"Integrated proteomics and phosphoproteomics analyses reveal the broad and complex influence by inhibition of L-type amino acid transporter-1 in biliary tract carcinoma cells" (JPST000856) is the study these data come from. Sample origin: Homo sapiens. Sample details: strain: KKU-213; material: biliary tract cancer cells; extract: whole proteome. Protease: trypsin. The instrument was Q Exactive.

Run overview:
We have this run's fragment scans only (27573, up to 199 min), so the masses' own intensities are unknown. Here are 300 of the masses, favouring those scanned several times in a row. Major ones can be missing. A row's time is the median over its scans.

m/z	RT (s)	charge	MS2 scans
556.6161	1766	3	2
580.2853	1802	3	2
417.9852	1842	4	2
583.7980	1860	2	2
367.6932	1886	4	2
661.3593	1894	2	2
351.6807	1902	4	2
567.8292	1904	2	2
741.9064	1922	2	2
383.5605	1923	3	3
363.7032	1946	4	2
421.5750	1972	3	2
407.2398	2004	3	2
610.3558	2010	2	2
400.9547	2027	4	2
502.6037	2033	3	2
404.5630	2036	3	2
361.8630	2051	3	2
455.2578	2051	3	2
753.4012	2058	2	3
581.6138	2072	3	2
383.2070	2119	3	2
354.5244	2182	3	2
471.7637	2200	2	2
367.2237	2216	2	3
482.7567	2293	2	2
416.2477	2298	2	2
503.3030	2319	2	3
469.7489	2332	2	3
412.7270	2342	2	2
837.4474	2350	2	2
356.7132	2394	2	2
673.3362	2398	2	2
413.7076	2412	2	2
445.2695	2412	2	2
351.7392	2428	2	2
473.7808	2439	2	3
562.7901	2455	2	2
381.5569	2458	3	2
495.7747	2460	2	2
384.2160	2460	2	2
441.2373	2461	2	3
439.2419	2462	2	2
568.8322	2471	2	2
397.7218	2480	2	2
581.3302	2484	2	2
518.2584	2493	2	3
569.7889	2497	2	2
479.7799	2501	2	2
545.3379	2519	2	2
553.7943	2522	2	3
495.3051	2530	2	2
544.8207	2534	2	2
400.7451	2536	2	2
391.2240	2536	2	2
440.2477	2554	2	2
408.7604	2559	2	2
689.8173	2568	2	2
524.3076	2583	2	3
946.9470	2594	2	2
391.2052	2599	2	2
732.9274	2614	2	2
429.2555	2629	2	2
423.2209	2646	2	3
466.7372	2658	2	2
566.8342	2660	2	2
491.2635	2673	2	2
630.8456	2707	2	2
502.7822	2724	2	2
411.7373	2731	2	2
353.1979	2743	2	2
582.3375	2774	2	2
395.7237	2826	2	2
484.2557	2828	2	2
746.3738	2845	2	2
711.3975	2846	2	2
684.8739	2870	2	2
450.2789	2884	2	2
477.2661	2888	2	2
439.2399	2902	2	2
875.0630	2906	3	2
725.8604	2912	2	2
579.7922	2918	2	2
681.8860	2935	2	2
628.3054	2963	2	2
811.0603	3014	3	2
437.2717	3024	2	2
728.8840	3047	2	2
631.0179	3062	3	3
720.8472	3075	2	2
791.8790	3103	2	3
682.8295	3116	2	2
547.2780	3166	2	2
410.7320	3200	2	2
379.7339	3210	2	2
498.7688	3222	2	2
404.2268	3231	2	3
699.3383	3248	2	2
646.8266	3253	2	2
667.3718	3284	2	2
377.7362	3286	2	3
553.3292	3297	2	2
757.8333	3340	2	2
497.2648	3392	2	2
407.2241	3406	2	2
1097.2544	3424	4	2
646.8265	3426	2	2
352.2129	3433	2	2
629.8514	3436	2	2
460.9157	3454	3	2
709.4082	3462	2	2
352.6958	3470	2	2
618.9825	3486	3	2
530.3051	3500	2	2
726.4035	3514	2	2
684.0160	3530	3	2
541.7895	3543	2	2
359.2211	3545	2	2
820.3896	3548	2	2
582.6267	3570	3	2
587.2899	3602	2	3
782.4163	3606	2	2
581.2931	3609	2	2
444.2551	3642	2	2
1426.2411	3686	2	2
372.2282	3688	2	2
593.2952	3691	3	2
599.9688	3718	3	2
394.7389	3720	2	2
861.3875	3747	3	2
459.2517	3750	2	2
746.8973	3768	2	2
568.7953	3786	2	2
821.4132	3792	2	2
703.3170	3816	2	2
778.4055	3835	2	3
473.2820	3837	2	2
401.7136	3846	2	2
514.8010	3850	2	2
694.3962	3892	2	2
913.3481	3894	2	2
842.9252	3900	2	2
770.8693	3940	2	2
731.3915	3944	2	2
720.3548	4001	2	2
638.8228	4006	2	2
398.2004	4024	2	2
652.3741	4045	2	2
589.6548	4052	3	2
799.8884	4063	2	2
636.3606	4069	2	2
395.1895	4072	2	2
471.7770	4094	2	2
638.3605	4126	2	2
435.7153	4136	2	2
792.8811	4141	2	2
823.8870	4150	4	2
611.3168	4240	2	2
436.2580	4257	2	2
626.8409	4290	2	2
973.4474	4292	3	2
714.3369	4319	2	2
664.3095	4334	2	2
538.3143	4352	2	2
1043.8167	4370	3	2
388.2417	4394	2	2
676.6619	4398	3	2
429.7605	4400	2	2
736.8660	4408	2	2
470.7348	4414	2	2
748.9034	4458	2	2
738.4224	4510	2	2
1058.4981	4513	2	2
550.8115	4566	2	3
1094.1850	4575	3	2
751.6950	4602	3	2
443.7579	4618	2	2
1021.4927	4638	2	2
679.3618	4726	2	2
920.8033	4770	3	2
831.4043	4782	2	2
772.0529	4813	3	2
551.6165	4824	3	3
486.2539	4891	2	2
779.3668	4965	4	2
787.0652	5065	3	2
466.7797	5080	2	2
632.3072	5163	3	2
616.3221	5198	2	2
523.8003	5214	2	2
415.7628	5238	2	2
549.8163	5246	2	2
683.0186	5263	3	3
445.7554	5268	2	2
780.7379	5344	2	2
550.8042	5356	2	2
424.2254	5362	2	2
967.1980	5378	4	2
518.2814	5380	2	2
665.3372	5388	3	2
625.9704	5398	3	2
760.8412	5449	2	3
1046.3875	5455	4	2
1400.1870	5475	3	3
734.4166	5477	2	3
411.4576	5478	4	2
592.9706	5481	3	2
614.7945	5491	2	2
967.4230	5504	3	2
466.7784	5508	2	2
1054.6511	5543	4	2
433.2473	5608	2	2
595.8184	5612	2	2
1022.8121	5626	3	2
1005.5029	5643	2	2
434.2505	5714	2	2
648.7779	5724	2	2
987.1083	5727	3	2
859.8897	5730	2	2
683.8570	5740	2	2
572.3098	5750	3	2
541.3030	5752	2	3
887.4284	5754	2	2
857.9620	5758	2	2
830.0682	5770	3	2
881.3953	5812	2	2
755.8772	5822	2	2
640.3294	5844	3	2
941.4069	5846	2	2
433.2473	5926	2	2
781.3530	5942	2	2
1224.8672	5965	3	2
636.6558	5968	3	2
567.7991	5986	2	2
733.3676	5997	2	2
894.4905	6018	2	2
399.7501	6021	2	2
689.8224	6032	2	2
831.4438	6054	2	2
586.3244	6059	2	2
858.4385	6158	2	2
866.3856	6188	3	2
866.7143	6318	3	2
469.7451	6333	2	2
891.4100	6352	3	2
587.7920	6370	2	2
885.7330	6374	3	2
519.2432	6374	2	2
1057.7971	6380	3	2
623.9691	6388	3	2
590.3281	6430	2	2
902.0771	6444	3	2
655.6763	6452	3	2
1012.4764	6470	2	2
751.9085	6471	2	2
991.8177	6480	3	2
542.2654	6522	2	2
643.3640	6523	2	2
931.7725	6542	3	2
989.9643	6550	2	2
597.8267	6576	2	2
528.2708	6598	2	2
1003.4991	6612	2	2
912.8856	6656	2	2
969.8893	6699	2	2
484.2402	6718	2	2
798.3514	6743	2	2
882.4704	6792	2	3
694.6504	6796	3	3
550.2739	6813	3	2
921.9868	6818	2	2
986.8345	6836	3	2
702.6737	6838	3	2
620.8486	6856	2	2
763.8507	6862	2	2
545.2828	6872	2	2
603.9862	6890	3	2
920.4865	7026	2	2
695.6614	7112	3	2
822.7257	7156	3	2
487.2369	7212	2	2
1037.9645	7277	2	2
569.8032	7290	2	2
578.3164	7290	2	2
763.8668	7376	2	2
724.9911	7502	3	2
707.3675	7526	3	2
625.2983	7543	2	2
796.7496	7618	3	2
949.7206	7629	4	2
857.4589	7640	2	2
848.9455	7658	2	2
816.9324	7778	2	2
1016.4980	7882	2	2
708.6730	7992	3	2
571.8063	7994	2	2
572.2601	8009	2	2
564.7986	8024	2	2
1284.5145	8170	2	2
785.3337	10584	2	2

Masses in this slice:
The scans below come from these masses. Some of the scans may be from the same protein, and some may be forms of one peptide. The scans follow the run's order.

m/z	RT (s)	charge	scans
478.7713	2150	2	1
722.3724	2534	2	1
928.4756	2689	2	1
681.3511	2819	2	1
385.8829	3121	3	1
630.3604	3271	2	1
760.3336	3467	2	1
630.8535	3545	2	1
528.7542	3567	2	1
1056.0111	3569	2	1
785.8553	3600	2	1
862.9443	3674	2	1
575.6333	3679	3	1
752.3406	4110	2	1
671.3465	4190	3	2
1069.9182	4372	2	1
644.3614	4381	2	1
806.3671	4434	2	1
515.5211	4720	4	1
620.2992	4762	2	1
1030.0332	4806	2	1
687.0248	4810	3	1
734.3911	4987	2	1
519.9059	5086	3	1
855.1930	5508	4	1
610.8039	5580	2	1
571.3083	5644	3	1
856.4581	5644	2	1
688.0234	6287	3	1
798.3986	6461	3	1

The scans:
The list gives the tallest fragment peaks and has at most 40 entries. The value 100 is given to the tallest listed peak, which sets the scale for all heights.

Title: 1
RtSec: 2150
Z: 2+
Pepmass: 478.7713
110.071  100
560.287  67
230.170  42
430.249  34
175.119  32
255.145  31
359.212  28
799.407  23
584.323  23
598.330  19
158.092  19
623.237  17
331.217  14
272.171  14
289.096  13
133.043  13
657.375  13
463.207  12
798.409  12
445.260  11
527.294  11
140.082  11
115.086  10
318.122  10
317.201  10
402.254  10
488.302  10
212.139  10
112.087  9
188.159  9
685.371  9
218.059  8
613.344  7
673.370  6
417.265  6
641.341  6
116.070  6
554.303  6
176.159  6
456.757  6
Peaks accounted for:
175.119,y1+
272.171,y2+
598.330,y6+
359.212,b1+
430.249,b2+
584.323,b4+
685.371,b5+
158.092,y1-NH3+
255.145,y2-NH3+
331.217,a1+
402.254,a2+
657.375,a5+
112.087,immonium R-NH3
230.170,intact tag
Best hit: [TMT6plex]-EAPGTPR
Estimated probability: 99%
Likely interfering peptide: [TMT6plex]-SQDLHC[Carbamidomethyl]GAC[Carbamidomethyl]R [z=3] - b2+ 445.260, y4+ 463.207, b3+ 560.287, y5+ 623.237, b4+ 673.370

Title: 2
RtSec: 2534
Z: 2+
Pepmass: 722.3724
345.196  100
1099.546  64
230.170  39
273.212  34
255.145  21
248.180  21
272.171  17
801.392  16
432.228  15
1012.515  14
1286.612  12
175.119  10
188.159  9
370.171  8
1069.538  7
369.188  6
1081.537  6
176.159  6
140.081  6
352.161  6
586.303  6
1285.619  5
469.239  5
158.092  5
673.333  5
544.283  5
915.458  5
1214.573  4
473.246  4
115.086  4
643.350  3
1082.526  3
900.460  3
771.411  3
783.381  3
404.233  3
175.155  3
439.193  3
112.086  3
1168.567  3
Peaks accounted for:
175.119,y1+
272.171,y2+
473.246,y4+
544.283,y5+
643.350,y6+
771.411,y7+
915.458,y9+
1012.515,y10+
1099.546,y11+
345.196,b1+
432.228,b2+
586.303,b4+
673.333,b5+
801.392,b6+
900.460,b7+
158.092,y1-NH3+
255.145,y2-NH3+
369.188,y3-NH3+
1081.537,y11-H2O+
1082.526,y11-NH3+
783.381,b6-H2O+
404.233,a2+
370.171,int. PGSQ
469.239,int. PGSQV
112.086,immonium R-NH3
230.170,intact tag
Best hit: [TMT6plex]-N[Deamidated]SPGSQVASNPR
Estimated probability: 99%

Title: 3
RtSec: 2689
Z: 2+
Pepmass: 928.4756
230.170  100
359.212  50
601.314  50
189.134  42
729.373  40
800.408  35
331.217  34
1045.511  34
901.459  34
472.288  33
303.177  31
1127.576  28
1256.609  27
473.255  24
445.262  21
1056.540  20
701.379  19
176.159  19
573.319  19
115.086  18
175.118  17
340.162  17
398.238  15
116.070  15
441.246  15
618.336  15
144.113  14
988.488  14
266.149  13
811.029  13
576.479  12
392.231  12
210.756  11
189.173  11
Peaks accounted for:
189.134,y1+
472.288,y4+
1056.540,y10+
1127.576,y11+
359.212,b1+
473.255,b2+
601.314,b3+
729.373,b4+
800.408,b5+
901.459,b6+
988.488,b7+
1045.511,b8+
1256.609,b10+
331.217,a1+
445.262,a2+
573.319,a3+
701.379,a4+
340.162,int. PNQ
230.170,intact tag
Best hit: [TMT6plex]-ENQQATSGPNQPSVR[Methyl]
Estimated probability: 85%
Close rivals: none of these, probability 15%

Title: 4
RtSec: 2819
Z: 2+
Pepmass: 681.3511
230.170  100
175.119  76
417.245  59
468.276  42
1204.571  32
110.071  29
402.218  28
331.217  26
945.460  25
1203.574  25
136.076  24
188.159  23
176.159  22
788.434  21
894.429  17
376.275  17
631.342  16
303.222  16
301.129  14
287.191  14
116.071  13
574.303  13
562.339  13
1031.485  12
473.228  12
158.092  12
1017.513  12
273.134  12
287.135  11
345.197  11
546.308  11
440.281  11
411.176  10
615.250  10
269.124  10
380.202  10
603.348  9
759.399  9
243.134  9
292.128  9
Peaks accounted for:
175.119,y1+
417.245,y3+
894.429,y7+
1031.485,y8+
331.217,b1+
468.276,b2+
631.342,b3+
759.399,b4+
380.202,b4++
945.460,b6+
158.092,y1-NH3+
287.135,y2-NH3+
303.222,a1+
440.281,a2+
603.348,a3+
243.134,int. IE
273.134,int. HY-CO
292.128,int. YQ
301.129,int. HY
110.071,immonium H
136.076,immonium Y
230.170,intact tag
Best hit: [TMT6plex]-THYQADIER
Estimated probability: 99%

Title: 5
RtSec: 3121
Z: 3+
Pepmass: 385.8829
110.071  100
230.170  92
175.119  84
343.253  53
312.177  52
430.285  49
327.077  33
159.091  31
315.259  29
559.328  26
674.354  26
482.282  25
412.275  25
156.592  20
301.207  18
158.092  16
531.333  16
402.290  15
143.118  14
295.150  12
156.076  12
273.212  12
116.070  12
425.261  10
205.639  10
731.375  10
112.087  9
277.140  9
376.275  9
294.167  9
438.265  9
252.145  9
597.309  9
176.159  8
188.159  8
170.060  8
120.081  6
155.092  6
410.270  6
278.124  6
Peaks accounted for:
175.119,y1+
312.177,y2+
156.592,y2++
425.261,y3+
482.282,y4+
597.309,y5+
343.253,b1+
430.285,b2+
559.328,b3+
674.354,b4+
731.375,b5+
158.092,y1-NH3+
294.167,y2-H2O+
295.150,y2-NH3+
412.275,b2-H2O+
315.259,a1+
402.290,a2+
531.333,a3+
110.071,immonium H
112.087,immonium R-NH3
230.170,intact tag
Best hit: [TMT6plex]-LSEDGLHR
Estimated probability: 99%

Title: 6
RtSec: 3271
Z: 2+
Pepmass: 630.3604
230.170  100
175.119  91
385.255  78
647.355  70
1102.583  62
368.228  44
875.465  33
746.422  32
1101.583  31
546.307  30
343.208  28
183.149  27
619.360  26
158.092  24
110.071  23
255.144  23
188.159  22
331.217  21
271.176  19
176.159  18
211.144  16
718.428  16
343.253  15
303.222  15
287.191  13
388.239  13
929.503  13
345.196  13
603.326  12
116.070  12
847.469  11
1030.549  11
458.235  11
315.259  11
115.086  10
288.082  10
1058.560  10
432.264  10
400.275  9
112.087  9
Peaks accounted for:
175.119,y1+
385.255,y3+
929.503,y8+
331.217,b1+
432.264,b2+
546.307,b3+
647.355,b4+
746.422,b5+
875.465,b6+
158.092,y1-NH3+
271.176,y2-NH3+
368.228,y3-NH3+
303.222,a1+
619.360,a4+
718.428,a5+
847.469,a6+
183.149,int. PL-CO
211.144,int. PL
112.087,immonium R-NH3
230.170,intact tag
Best hit: [TMT6plex]-TTNTVEPLR
Estimated probability: 99%

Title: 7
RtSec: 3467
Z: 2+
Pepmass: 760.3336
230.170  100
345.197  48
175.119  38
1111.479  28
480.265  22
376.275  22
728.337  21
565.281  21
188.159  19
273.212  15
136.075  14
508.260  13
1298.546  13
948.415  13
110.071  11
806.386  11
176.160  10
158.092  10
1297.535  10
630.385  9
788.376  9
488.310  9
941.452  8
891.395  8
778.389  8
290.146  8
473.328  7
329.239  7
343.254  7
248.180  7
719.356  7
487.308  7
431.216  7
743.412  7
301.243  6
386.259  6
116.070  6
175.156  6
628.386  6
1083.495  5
Peaks accounted for:
175.119,y1+
290.146,y2+
345.197,b1+
508.260,b2+
565.281,b3+
719.356,b5+
806.386,b6+
1083.495,b9+
158.092,y1-NH3+
891.395,y9-CH4SO+
948.415,y10-CH4SO+
1111.479,y11-CH4SO+
788.376,b6-H2O+
480.265,a2+
778.389,a6+
728.337,precursor-CH4SO++
136.075,immonium Y
230.170,intact tag
Best hit: [TMT6plex]-DYGPGSYGGM[Oxidation]DR
Estimated probability: 90%

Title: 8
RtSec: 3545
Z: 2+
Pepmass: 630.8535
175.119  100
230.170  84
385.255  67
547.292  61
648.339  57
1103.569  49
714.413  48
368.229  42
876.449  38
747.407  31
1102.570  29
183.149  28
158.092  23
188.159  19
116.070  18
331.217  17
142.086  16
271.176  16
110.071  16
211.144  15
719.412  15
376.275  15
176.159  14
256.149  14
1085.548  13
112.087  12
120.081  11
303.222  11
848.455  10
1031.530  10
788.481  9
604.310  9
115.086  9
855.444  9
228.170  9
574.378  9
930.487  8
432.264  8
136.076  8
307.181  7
Relative to scan 6, this peptide measures about 0.99 Da heavier. Recurring here: that scan's b1+, b2+, y1+ and y3+. Shifted by that mass: that scan's b3+ to 547.292, b4+ to 648.339, b5+ to 747.407, b6+ to 876.449, y8+ to 930.487.
Peaks accounted for:
175.119,y1+
385.255,y3+
714.413,y6+
930.487,y8+
331.217,b1+
432.264,b2+
547.292,b3+
648.339,b4+
747.407,b5+
876.449,b6+
158.092,y1-NH3+
271.176,y2-NH3+
368.229,y3-NH3+
303.222,a1+
719.412,a5+
848.455,a6+
183.149,int. PL-CO
211.144,int. PL
112.087,immonium R-NH3
230.170,intact tag
Best hit: [TMT6plex]-TTN[Deamidated]TVEPLR
Estimated probability: 99%

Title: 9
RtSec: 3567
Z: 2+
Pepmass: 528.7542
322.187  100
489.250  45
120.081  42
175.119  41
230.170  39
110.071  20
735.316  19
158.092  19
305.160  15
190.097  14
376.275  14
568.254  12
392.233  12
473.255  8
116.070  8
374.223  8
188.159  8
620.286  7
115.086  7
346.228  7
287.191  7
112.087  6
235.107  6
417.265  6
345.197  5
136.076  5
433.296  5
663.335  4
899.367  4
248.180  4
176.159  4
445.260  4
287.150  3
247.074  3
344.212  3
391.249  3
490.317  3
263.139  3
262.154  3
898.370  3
Peaks accounted for:
175.119,y1+
322.187,y2+
568.254,y4+
287.191,b1+
374.223,b2+
489.250,b3+
620.286,b4+
735.316,b5+
158.092,y1-NH3+
305.160,y2-NH3+
346.228,a2+
247.074,int. N[Deamidated]M
112.087,immonium R-NH3
120.081,immonium F
230.170,intact tag
Best hit: [TMT6plex]-GSN[Deamidated]MDFR
Estimated probability: 99%

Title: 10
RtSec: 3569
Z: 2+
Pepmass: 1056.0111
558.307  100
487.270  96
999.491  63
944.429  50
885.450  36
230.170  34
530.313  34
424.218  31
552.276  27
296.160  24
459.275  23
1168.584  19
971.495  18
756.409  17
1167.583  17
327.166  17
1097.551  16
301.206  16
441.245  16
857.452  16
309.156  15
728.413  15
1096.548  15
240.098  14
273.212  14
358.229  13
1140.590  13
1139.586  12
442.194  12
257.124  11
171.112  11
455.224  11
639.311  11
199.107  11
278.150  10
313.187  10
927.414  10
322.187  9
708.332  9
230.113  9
Peaks accounted for:
944.429,y9+
301.206,b1+
358.229,b2+
487.270,b3+
558.307,b4+
756.409,b6+
885.450,b7+
999.491,b8+
1096.548,b9+
1167.583,b10+
273.212,a1+
459.275,a3+
530.313,a4+
728.413,a6+
857.452,a7+
971.495,a8+
1139.586,a10+
171.112,int. PT-CO
199.107,int. PT
230.113,int. TQ
257.124,int. QQ
278.150,int. PPT-H2O
296.160,int. PPT
309.156,int. PTQ-H2O
327.166,int. PTQ
424.218,int. PPTQ
442.194,int. PTEN
455.224,int. PTQQ
552.276,int. PPTQQ
639.311,int. PPTQQS
230.170,intact tag
1097.551,b9+ 13C
1140.590,a10+ 13C
1168.584,b10+ 13C
Best hit: [TMT6plex]-AGEAPTENPAPPTQQSSAE
Estimated probability: 99%

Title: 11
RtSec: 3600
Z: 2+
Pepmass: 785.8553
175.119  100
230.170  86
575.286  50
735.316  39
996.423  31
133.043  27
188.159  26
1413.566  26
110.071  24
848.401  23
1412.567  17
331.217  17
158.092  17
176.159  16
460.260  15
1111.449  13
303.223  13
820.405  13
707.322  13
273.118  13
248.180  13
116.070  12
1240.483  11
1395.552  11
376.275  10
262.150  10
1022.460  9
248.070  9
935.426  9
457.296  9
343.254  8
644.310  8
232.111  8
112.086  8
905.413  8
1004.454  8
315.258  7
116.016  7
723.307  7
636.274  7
Peaks accounted for:
175.119,y1+
636.274,y5+
723.307,y6+
996.423,y8+
1111.449,y9+
1240.483,y10+
331.217,b1+
460.260,b2+
575.286,b3+
735.316,b4+
848.401,b5+
935.426,b6+
1022.460,b7+
158.092,y1-NH3+
273.118,y2-NH3+
1004.454,b7-H2O+
303.223,a1+
707.322,a4+
820.405,a5+
248.070,int. SC[Carbamidomethyl]
112.086,immonium R-NH3
133.043,immonium C(cam)
230.170,intact tag
Best hit: [TMT6plex]-TEN[Deamidated]C[Carbamidomethyl]LSSC[Carbamidomethyl]VDR
Estimated probability: 99%

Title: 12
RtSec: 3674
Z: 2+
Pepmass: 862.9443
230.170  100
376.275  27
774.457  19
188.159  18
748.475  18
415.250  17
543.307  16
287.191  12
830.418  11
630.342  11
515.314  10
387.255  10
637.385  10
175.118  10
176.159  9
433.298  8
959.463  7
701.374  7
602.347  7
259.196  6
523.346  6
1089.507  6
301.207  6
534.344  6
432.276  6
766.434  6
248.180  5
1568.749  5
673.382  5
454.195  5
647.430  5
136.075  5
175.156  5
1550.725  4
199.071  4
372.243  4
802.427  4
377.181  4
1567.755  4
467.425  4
Peaks accounted for:
376.275,y1+
523.346,y2+
637.385,y3+
766.434,y4+
287.191,b1+
415.250,b2+
543.307,b3+
630.342,b4+
701.374,b5+
830.418,b6+
959.463,b7+
259.196,a1+
387.255,a2+
515.314,a3+
602.347,a4+
673.382,a5+
802.427,a6+
230.170,intact tag
Best hit: [TMT6plex]-GQQSAEEENFK[TMT6plex]
Estimated probability: 99%

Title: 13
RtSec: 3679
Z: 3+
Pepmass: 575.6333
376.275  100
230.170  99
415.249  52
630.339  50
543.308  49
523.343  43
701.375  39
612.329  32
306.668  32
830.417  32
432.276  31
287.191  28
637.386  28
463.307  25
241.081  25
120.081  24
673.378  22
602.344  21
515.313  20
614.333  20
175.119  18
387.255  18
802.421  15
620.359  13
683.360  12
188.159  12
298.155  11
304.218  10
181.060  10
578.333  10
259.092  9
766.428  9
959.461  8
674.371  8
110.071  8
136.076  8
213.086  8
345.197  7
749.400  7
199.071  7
The same neutral mass as scan 12, at another charge and at about the same time. Recurring here: scan 12's b4+, b5+, b6+, b7+, y1+, y2+, y3+ and y4+.
Peaks accounted for:
376.275,y1+
523.343,y2+
637.386,y3+
766.428,y4+
287.191,b1+
415.249,b2+
543.308,b3+
630.339,b4+
701.375,b5+
830.417,b6+
959.461,b7+
620.359,y3-NH3+
749.400,y4-NH3+
612.329,b4-H2O+
683.360,b5-H2O+
387.255,a2+
515.313,a3+
602.344,a4+
673.378,a5+
802.421,a6+
241.081,int. EE-H2O
259.092,int. EE
120.081,immonium F
230.170,intact tag
Best hit: [TMT6plex]-GQQSAEEENFK[TMT6plex]
Estimated probability: 99%

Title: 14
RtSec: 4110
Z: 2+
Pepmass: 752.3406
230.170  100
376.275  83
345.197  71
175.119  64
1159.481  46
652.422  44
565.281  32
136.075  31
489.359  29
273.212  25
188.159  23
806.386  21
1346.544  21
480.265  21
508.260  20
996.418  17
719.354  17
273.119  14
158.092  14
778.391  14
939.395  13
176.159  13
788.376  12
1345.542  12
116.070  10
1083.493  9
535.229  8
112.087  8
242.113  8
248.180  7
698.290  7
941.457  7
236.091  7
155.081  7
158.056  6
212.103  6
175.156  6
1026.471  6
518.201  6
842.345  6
Against scan 7, this peptide measures about 15.99 Da lighter. The peaks in common include scan 7's b1+, b2+, b3+, b5+, b6+, b9+ and y1+.
Peaks accounted for:
175.119,y1+
535.229,y5+
698.290,y6+
842.345,y8+
939.395,y9+
996.418,y10+
1159.481,y11+
345.197,b1+
508.260,b2+
565.281,b3+
719.354,b5+
806.386,b6+
1026.471,b8+
1083.493,b9+
158.092,y1-NH3+
273.119,y2-NH3+
518.201,y5-NH3+
788.376,b6-H2O+
480.265,a2+
778.391,a6+
155.081,int. GP
212.103,int. GPG
242.113,int. PGS
112.087,immonium R-NH3
136.075,immonium Y
230.170,intact tag
Best hit: [TMT6plex]-DYGPGSYGGMDR
Estimated probability: 99%

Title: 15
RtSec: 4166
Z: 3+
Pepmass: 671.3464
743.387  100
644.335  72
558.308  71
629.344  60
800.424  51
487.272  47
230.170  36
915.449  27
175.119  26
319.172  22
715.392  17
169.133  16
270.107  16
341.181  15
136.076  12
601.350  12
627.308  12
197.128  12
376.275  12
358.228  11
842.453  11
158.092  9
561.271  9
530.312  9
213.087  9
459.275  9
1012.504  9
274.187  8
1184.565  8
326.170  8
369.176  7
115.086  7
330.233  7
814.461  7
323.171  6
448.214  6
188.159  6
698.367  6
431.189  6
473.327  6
Peaks accounted for:
175.119,y1+
319.172,y3+
448.214,y4+
644.335,y6+
800.424,y8+
915.449,y9+
1012.504,y10+
358.228,b2+
487.272,b3+
558.308,b4+
629.344,b5+
743.387,b6+
842.453,b7+
158.092,y1-NH3+
431.189,y4-NH3+
627.308,y6-NH3+
330.233,a2+
459.275,a3+
530.312,a4+
601.350,a5+
715.392,a6+
814.461,a7+
169.133,int. VP-CO
197.128,int. VP
213.087,int. PD
270.107,int. GPD
326.170,int. PVE
369.176,int. PDGV
230.170,intact tag
Best hit: [TMT6plex]-GAEAANVTGPDGVPVEGSR
Estimated probability: 99%

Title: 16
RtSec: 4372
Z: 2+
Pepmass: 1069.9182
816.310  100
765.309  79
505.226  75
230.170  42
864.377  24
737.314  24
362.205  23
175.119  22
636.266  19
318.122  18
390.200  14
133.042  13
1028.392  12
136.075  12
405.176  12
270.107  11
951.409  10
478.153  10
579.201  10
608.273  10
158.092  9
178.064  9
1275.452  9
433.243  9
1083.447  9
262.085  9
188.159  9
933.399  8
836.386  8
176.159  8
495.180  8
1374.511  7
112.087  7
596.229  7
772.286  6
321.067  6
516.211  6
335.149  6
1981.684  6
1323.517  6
Peaks accounted for:
175.119,y1+
335.149,y2+
495.180,y3+
596.229,y4+
816.310,y6+
1028.392,y8+
1275.452,y10+
1374.511,y11+
390.200,b1+
505.226,b2+
636.266,b3+
765.309,b4+
864.377,b5+
951.409,b6+
1323.517,b9+
158.092,y1-NH3+
318.122,y2-NH3+
478.153,y3-NH3+
579.201,y4-NH3+
933.399,b6-H2O+
362.205,a1+
608.273,a3+
737.314,a4+
836.386,a5+
262.085,int. TC[Carbamidomethyl]
270.107,int. PDG
321.067,int. C[Carbamidomethyl]C[Carbamidomethyl]
112.087,immonium R-NH3
133.042,immonium C(cam)
136.075,immonium Y
230.170,intact tag
Best hit: [TMT6plex]-C[Carbamidomethyl]DMEVSC[Carbamidomethyl]PDGYTC[Carbamidomethyl]C[Carbamidomethyl]R
Estimated probability: 99%

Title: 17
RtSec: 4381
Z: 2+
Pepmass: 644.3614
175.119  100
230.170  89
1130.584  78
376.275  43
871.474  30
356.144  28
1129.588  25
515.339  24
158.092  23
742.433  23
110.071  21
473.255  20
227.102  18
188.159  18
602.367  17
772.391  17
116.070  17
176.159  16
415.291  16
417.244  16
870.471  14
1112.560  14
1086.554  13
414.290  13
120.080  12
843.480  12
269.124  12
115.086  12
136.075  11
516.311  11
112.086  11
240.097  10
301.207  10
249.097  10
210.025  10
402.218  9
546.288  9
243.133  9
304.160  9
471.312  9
Peaks accounted for:
175.119,y1+
516.311,y4+
301.207,b1+
473.255,b3+
158.092,y1-NH3+
112.086,immonium R-NH3
230.170,intact tag
Best hit: [TMT6plex]-AGDLAN[Deamidated]ELVR
Estimated probability: 55%
Close rivals: [TMT6plex]-ARPGMELER, probability 10%; none of these, probability 35%

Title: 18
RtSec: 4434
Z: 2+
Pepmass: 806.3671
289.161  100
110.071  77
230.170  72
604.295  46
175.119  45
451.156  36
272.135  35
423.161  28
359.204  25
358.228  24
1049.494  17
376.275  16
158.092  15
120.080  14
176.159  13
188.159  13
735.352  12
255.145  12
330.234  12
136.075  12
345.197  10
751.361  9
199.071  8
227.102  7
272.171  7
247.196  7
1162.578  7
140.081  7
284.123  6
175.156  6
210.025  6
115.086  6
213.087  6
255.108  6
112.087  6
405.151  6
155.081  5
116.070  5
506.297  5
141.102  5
Peaks accounted for:
175.119,y1+
289.161,y2+
358.228,b1+
604.295,b3+
751.361,b4+
158.092,y1-NH3+
272.135,y2-NH3+
330.234,a1+
284.123,int. PGE
112.087,immonium R-NH3
120.080,immonium F
230.170,intact tag
Best hit: [TMT6plex]-QMDFPGESSN[Deamidated]NR
Estimated probability: 75%
Close rivals: none of these, probability 25%

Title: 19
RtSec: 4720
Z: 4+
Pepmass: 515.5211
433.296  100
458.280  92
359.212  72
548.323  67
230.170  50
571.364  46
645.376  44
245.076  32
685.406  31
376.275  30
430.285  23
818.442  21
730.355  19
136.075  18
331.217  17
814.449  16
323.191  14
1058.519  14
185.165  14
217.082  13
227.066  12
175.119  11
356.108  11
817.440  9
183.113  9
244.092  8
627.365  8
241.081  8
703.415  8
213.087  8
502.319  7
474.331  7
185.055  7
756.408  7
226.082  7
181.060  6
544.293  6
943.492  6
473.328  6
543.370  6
Peaks accounted for:
376.275,y1+
433.296,y2+
548.323,y3+
645.376,y4+
323.191,y4++
359.212,b1+
458.280,b2+
571.364,b3+
685.406,b4+
814.449,b5+
943.492,b6+
1058.519,b7+
627.365,y4-H2O+
756.408,y5-NH3+
331.217,a1+
430.285,a2+
543.370,a3+
213.087,int. PN[Deamidated]
217.082,int. ED-CO
226.082,int. NE-H2O
227.066,int. ED-H2O
244.092,int. NE
245.076,int. ED
230.170,intact tag
Best hit: [TMT6plex]-EVLNEEDEVQPN[Deamidated]GK[TMT6plex]
Estimated probability: 90%

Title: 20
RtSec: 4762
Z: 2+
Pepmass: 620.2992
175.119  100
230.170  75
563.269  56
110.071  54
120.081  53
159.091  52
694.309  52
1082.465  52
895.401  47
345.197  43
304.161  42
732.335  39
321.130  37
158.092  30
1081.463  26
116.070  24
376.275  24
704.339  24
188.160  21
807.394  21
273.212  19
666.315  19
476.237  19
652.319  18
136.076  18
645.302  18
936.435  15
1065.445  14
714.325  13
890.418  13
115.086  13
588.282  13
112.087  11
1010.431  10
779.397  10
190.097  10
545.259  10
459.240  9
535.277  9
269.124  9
Peaks accounted for:
175.119,y1+
304.161,y2+
895.401,y7+
345.197,b1+
476.237,b2+
563.269,b3+
694.309,b4+
807.394,b5+
936.435,b6+
158.092,y1-NH3+
545.259,b3-H2O+
535.277,a3+
666.315,a4+
779.397,a5+
112.087,immonium R-NH3
230.170,intact tag
Best hit: [TMT6plex]-DMSMLEER
Estimated probability: 99%

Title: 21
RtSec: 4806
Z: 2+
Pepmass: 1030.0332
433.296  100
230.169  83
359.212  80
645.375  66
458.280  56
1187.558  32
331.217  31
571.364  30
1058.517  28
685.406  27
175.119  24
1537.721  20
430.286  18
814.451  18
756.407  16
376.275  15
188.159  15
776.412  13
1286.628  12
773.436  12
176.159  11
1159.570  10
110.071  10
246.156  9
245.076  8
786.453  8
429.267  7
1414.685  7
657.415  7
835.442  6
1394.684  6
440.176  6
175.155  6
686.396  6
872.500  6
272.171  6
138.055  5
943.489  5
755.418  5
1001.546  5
Same neutral mass as scan 19, in a different charge state. Recurring here: scan 19's b3+, b4+, b5+, b6+, b7+, y1+, y2+ and y4+.
Peaks accounted for:
376.275,y1+
433.296,y2+
645.375,y4+
773.436,y5+
872.500,y6+
1001.546,y7+
359.212,b1+
458.280,b2+
571.364,b3+
685.406,b4+
814.451,b5+
943.489,b6+
1058.517,b7+
1187.558,b8+
1286.628,b9+
1414.685,b10+
756.407,y5-NH3+
331.217,a1+
430.286,a2+
657.415,a4+
786.453,a5+
1159.570,a8+
245.076,int. ED
230.169,intact tag
Best hit: [TMT6plex]-EVLNEEDEVQPN[Deamidated]GK[TMT6plex]
Estimated probability: 98%

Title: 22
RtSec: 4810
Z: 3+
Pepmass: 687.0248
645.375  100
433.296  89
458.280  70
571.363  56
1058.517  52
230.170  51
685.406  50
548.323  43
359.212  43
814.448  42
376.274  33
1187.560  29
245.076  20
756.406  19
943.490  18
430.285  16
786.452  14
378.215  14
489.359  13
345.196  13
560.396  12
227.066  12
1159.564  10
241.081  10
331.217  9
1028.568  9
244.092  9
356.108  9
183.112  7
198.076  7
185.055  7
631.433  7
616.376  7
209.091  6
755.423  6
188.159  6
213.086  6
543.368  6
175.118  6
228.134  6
Same neutral mass as scan 21, at another charge and at about the same time. Recurring here: scan 21's b4+, b5+, b6+, b7+, b8+, y1+, y2+ and y4+.
Peaks accounted for:
376.274,y1+
433.296,y2+
548.323,y3+
645.375,y4+
359.212,b1+
458.280,b2+
571.363,b3+
685.406,b4+
814.448,b5+
943.490,b6+
1058.517,b7+
1187.560,b8+
756.406,y5-NH3+
331.217,a1+
430.285,a2+
543.368,a3+
786.452,a5+
1159.564,a8+
213.086,int. PN[Deamidated]
227.066,int. ED-H2O
228.134,int. LN
244.092,int. NE
245.076,int. ED
230.170,intact tag
Best hit: [TMT6plex]-EVLNEEDEVQPN[Deamidated]GK[TMT6plex]
Estimated probability: 99%

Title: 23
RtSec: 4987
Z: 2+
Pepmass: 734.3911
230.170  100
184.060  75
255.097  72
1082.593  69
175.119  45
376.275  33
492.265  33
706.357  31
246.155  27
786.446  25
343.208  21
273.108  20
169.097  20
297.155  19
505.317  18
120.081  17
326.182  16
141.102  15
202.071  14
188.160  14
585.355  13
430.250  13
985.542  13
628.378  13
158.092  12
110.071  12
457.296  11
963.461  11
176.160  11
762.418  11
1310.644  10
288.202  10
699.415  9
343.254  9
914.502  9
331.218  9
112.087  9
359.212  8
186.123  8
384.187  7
Peaks accounted for:
376.275,y1+
505.317,y2+
762.418,y5+
492.265,b2+
706.357,b4+
963.461,b7+
120.081,immonium F
230.170,intact tag
Best hit: [TMT6plex]-FDVDAADEK[TMT6plex]
Estimated probability: 99%

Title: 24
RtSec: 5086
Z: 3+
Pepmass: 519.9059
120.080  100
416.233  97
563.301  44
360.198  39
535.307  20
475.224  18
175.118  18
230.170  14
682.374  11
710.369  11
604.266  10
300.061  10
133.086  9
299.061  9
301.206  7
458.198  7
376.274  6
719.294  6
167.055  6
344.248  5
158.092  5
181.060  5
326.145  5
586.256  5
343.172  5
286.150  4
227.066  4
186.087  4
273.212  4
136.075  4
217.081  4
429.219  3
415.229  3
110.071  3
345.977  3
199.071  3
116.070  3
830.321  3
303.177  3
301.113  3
Peaks accounted for:
175.118,y1+
303.177,y2+
360.198,y3+
475.224,y4+
604.266,y5+
719.294,y6+
301.206,b1+
416.233,b2+
563.301,b3+
710.369,b4+
158.092,y1-NH3+
286.150,y2-NH3+
343.172,y3-NH3+
458.198,y4-NH3+
586.256,y5-H2O+
830.321,y7-H2O+
273.212,a1+
535.307,a3+
682.374,a4+
186.087,int. GQ
301.113,int. N[Deamidated]GQ
120.080,immonium F
230.170,intact tag
Best hit: [TMT6plex]-ADFFEDEN[Deamidated]GQR
Estimated probability: 99%

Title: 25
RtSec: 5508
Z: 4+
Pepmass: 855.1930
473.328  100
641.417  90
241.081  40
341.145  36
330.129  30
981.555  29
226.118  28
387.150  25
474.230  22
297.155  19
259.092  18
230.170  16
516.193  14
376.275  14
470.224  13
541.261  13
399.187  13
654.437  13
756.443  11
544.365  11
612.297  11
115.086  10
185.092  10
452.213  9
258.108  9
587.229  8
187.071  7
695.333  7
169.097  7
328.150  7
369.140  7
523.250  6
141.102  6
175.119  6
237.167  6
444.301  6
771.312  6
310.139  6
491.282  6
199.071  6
Peaks accounted for:
376.275,y1+
473.328,y2+
237.167,y2++
544.365,y3+
641.417,y4+
756.443,y5+
981.555,y7+
491.282,y7++
258.108,int. GEA
297.155,int. PQA
310.139,int. PTE-H2O
328.150,int. PTE
341.145,int. PQD
399.187,int. APTE
470.224,int. PTEAA
541.261,int. PTEAAA
230.170,intact tag
Best hit: [TMT6plex]-AGEAT[Phospho]TTTTTTLPQAPTEAAAAAPQDPAPK[TMT6plex]
Estimated probability: 20%
Close rivals: [TMT6plex]-AGEATT[Phospho]TTTTTLPQAPTEAAAAAPQDPAPK[TMT6plex], probability 10%; [TMT6plex]-AGEATTT[Phospho]TTTTLPQAPTEAAAAAPQDPAPK[TMT6plex], probability 10%; [TMT6plex]-AGEATTTT[Phospho]TTTLPQAPTEAAAAAPQDPAPK[TMT6plex], probability 5%; none of these, probability 55%

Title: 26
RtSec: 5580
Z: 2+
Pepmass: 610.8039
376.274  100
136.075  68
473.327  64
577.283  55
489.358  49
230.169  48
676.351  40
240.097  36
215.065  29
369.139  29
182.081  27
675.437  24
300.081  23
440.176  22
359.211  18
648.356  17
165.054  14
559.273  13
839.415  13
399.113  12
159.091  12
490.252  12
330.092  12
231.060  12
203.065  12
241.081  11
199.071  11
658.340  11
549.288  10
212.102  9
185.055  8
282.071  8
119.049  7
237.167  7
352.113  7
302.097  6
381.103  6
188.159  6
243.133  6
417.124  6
Peaks accounted for:
376.274,y1+
489.358,y2+
675.437,y3+
215.065,b2+
330.092,b3+
417.124,b4+
399.113,b4-H2O+
302.097,a3+
159.091,immonium W
230.169,intact tag
Best hit: [Acetyl]-GDDSEWLK[TMT6plex]
Estimated probability: 99%

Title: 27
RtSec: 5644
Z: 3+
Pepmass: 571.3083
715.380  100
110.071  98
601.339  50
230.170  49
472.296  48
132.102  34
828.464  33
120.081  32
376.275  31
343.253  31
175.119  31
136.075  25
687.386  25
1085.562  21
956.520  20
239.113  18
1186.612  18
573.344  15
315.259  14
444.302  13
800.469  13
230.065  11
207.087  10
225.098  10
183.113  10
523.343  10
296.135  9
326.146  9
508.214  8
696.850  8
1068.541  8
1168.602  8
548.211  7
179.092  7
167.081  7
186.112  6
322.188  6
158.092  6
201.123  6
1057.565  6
Peaks accounted for:
132.102,y1+
343.253,b1+
472.296,b2+
601.339,b3+
715.380,b4+
828.464,b5+
956.520,b6+
1085.562,b7+
1186.612,b8+
1068.541,b7-NH3+
1168.602,b8-H2O+
696.850,b10-H2O++
315.259,a1+
444.302,a2+
573.344,a3+
687.386,a4+
800.469,a5+
1057.565,a7+
207.087,int. HS-H2O
225.098,int. HS
239.113,int. TH
296.135,int. HSA
326.146,int. THS
110.071,immonium H
230.170,intact tag
Best hit: [TMT6plex]-LEENLQETHSAVL
Estimated probability: 99%

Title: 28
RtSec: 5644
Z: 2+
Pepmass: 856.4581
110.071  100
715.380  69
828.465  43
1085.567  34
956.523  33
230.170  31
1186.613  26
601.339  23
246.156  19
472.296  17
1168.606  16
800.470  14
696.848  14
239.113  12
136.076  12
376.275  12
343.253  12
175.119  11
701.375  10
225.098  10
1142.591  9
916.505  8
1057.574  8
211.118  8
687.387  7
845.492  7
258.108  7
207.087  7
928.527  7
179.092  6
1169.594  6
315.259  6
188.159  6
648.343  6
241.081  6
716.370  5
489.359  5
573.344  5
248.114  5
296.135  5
Same neutral mass as scan 27, at another charge and at about the same time. Recurring here: scan 27's b1+, b2+, b3+, b4+, b5+, b6+, b7+ and b8+.
Peaks accounted for:
343.253,b1+
472.296,b2+
601.339,b3+
715.380,b4+
828.465,b5+
956.523,b6+
1085.567,b7+
1186.613,b8+
1168.606,b8-H2O+
1169.594,b8-NH3+
696.848,b10-H2O++
315.259,a1+
573.344,a3+
687.387,a4+
800.470,a5+
928.527,a6+
1057.574,a7+
207.087,int. HS-H2O
211.118,int. TH-CO
225.098,int. HS
239.113,int. TH
258.108,int. QE
296.135,int. HSA
110.071,immonium H
230.170,intact tag
Best hit: [TMT6plex]-LEENLQETHSAVL
Estimated probability: 99%

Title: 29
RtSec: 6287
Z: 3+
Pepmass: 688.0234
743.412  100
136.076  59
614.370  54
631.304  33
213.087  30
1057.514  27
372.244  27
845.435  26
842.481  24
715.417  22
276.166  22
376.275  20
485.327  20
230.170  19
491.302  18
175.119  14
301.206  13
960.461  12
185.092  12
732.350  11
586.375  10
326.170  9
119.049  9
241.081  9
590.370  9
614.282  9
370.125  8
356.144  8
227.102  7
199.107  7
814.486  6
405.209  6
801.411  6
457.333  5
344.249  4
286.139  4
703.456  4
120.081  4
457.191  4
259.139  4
Peaks accounted for:
175.119,y1+
276.166,y2+
405.209,y3+
631.304,y5+
732.350,y6+
845.435,y7+
960.461,y8+
1057.514,y9+
301.206,b1+
372.244,b2+
485.327,b3+
614.370,b4+
743.412,b5+
842.481,b6+
259.139,y2-NH3+
614.282,y5-NH3+
344.249,a2+
457.333,a3+
586.375,a4+
715.417,a5+
814.486,a6+
185.092,int. PD-CO
199.107,int. TP
213.087,int. PD
227.102,int. PE
326.170,int. PDL
356.144,int. PEE
457.191,int. TPEE
136.076,immonium Y
230.170,intact tag
Best hit: [TMT6plex]-AALEEVYPDLTPEETR
Estimated probability: 99%

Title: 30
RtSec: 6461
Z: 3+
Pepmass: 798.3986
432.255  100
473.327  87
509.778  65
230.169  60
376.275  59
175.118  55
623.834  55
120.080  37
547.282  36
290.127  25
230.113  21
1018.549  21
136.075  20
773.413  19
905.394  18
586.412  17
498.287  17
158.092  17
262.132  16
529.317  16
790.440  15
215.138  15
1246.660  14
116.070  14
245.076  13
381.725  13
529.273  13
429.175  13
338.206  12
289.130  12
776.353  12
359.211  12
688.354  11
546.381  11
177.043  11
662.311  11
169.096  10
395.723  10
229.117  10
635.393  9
Peaks accounted for:
175.118,y1+
432.255,y4+
547.282,y5+
662.311,y6+
776.353,y7+
905.394,y8+
790.440,b4+
395.723,b4++
1018.549,b6+
509.778,b6++
1246.660,b8+
623.834,b8++
688.354,b9++
158.092,y1-NH3+
529.273,y5-H2O+
498.287,b2-NH3+
773.413,b4-NH3+
229.117,int. LD
245.076,int. DE
120.080,immonium F
230.169,intact tag
Best hit: [TMT6plex]-REFQLDLDEIENDN[Deamidated]GTVR
Estimated probability: 98%

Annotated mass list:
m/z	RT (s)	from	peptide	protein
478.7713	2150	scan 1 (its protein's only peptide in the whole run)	[TMT6plex]-EAPGTPR	NHSL3 (rests on one peptide)
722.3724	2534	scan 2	[TMT6plex]-N[Deamidated]SPGSQVASNPR	XRN2
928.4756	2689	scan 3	[TMT6plex]-ENQQATSGPNQPSVR[Methyl]	YBX3
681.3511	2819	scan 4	[TMT6plex]-THYQADIER	ACSL3
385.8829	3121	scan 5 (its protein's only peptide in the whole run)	[TMT6plex]-LSEDGLHR	ETV6 (rests on one peptide)
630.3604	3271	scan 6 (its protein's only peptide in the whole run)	[TMT6plex]-TTNTVEPLR	LY6D (rests on one peptide)
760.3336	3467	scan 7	[TMT6plex]-DYGPGSYGGM[Oxidation]DR	ZNF326
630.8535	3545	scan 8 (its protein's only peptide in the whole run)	[TMT6plex]-TTN[Deamidated]TVEPLR	LY6D (rests on one peptide)
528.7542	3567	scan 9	[TMT6plex]-GSN[Deamidated]MDFR	EIF4H
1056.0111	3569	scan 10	[TMT6plex]-AGEAPTENPAPPTQQSSAE	YBX3
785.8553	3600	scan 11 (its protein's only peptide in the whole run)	[TMT6plex]-TEN[Deamidated]C[Carbamidomethyl]LSSC[Carbamidomethyl]VDR	TIMM8B (rests on one peptide)
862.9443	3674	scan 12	[TMT6plex]-GQQSAEEENFK[TMT6plex]	MORF4L2
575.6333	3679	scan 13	[TMT6plex]-GQQSAEEENFK[TMT6plex]	MORF4L2
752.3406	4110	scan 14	[TMT6plex]-DYGPGSYGGMDR	ZNF326
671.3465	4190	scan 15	[TMT6plex]-GAEAANVTGPDGVPVEGSR	YBX3
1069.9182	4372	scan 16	[TMT6plex]-C[Carbamidomethyl]DMEVSC[Carbamidomethyl]PDGYTC[Carbamidomethyl]C[Carbamidomethyl]R	GRN
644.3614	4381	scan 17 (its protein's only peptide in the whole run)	[TMT6plex]-AGDLAN[Deamidated]ELVR (uncertain)	TNS3, if the peptide is right (rests on one peptide)
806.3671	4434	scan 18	[TMT6plex]-QMDFPGESSN[Deamidated]NR (uncertain)	ZNF638, if the peptide is right
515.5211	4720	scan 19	[TMT6plex]-EVLNEEDEVQPN[Deamidated]GK[TMT6plex]	ACSL3
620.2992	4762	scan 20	[TMT6plex]-DMSMLEER	CKAP5
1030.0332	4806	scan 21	[TMT6plex]-EVLNEEDEVQPN[Deamidated]GK[TMT6plex]	ACSL3
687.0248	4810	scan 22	[TMT6plex]-EVLNEEDEVQPN[Deamidated]GK[TMT6plex]	ACSL3
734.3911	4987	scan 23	[TMT6plex]-FDVDAADEK[TMT6plex]	XRN2
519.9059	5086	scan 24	[TMT6plex]-ADFFEDEN[Deamidated]GQR	ACSL3
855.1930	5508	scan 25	[TMT6plex]-AGEAT[Phospho]TTTTTTLPQAPTEAAAAAPQDPAPK[TMT6plex] (only a guess)	YBX3, if the peptide is right
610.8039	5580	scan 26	[Acetyl]-GDDSEWLK[TMT6plex]	CKAP5
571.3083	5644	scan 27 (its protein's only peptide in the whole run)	[TMT6plex]-LEENLQETHSAVL	SLC35F2 (rests on one peptide)
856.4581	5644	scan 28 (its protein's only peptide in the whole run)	[TMT6plex]-LEENLQETHSAVL	SLC35F2 (rests on one peptide)
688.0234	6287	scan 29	[TMT6plex]-AALEEVYPDLTPEETR	XRN2
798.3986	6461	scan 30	[TMT6plex]-REFQLDLDEIENDN[Deamidated]GTVR	CKAP5

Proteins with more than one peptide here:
- Scans 2, 23 and 29: 3 peptides of 5'-3' exoribonuclease 2 (XRN2, Q9H0D6). These scans cover residues 447-458, 525-533 and 660-675 of its 950 residues.
- Scans 3, 10 and 15: 3 peptides of Y-box-binding protein 3 (YBX3, P16989). These scans cover residues 151-169, 312-326 and 354-372 of its 372 residues. Scan 25 may belong here too.
- Scans 4, 19, 21, 22 and 24: 3 peptides of Fatty acid CoA ligase Acsl3 (ACSL3, O95573). These scans cover residues 109-122, 548-558 and 707-715 of its 720 residues.
- Scans 20, 26 and 30: 3 peptides of Cytoskeleton-associated protein 5 (CKAP5, Q14008). These scans cover residues 2-9, 1412-1419 and 1482-1499 of its 2032 residues.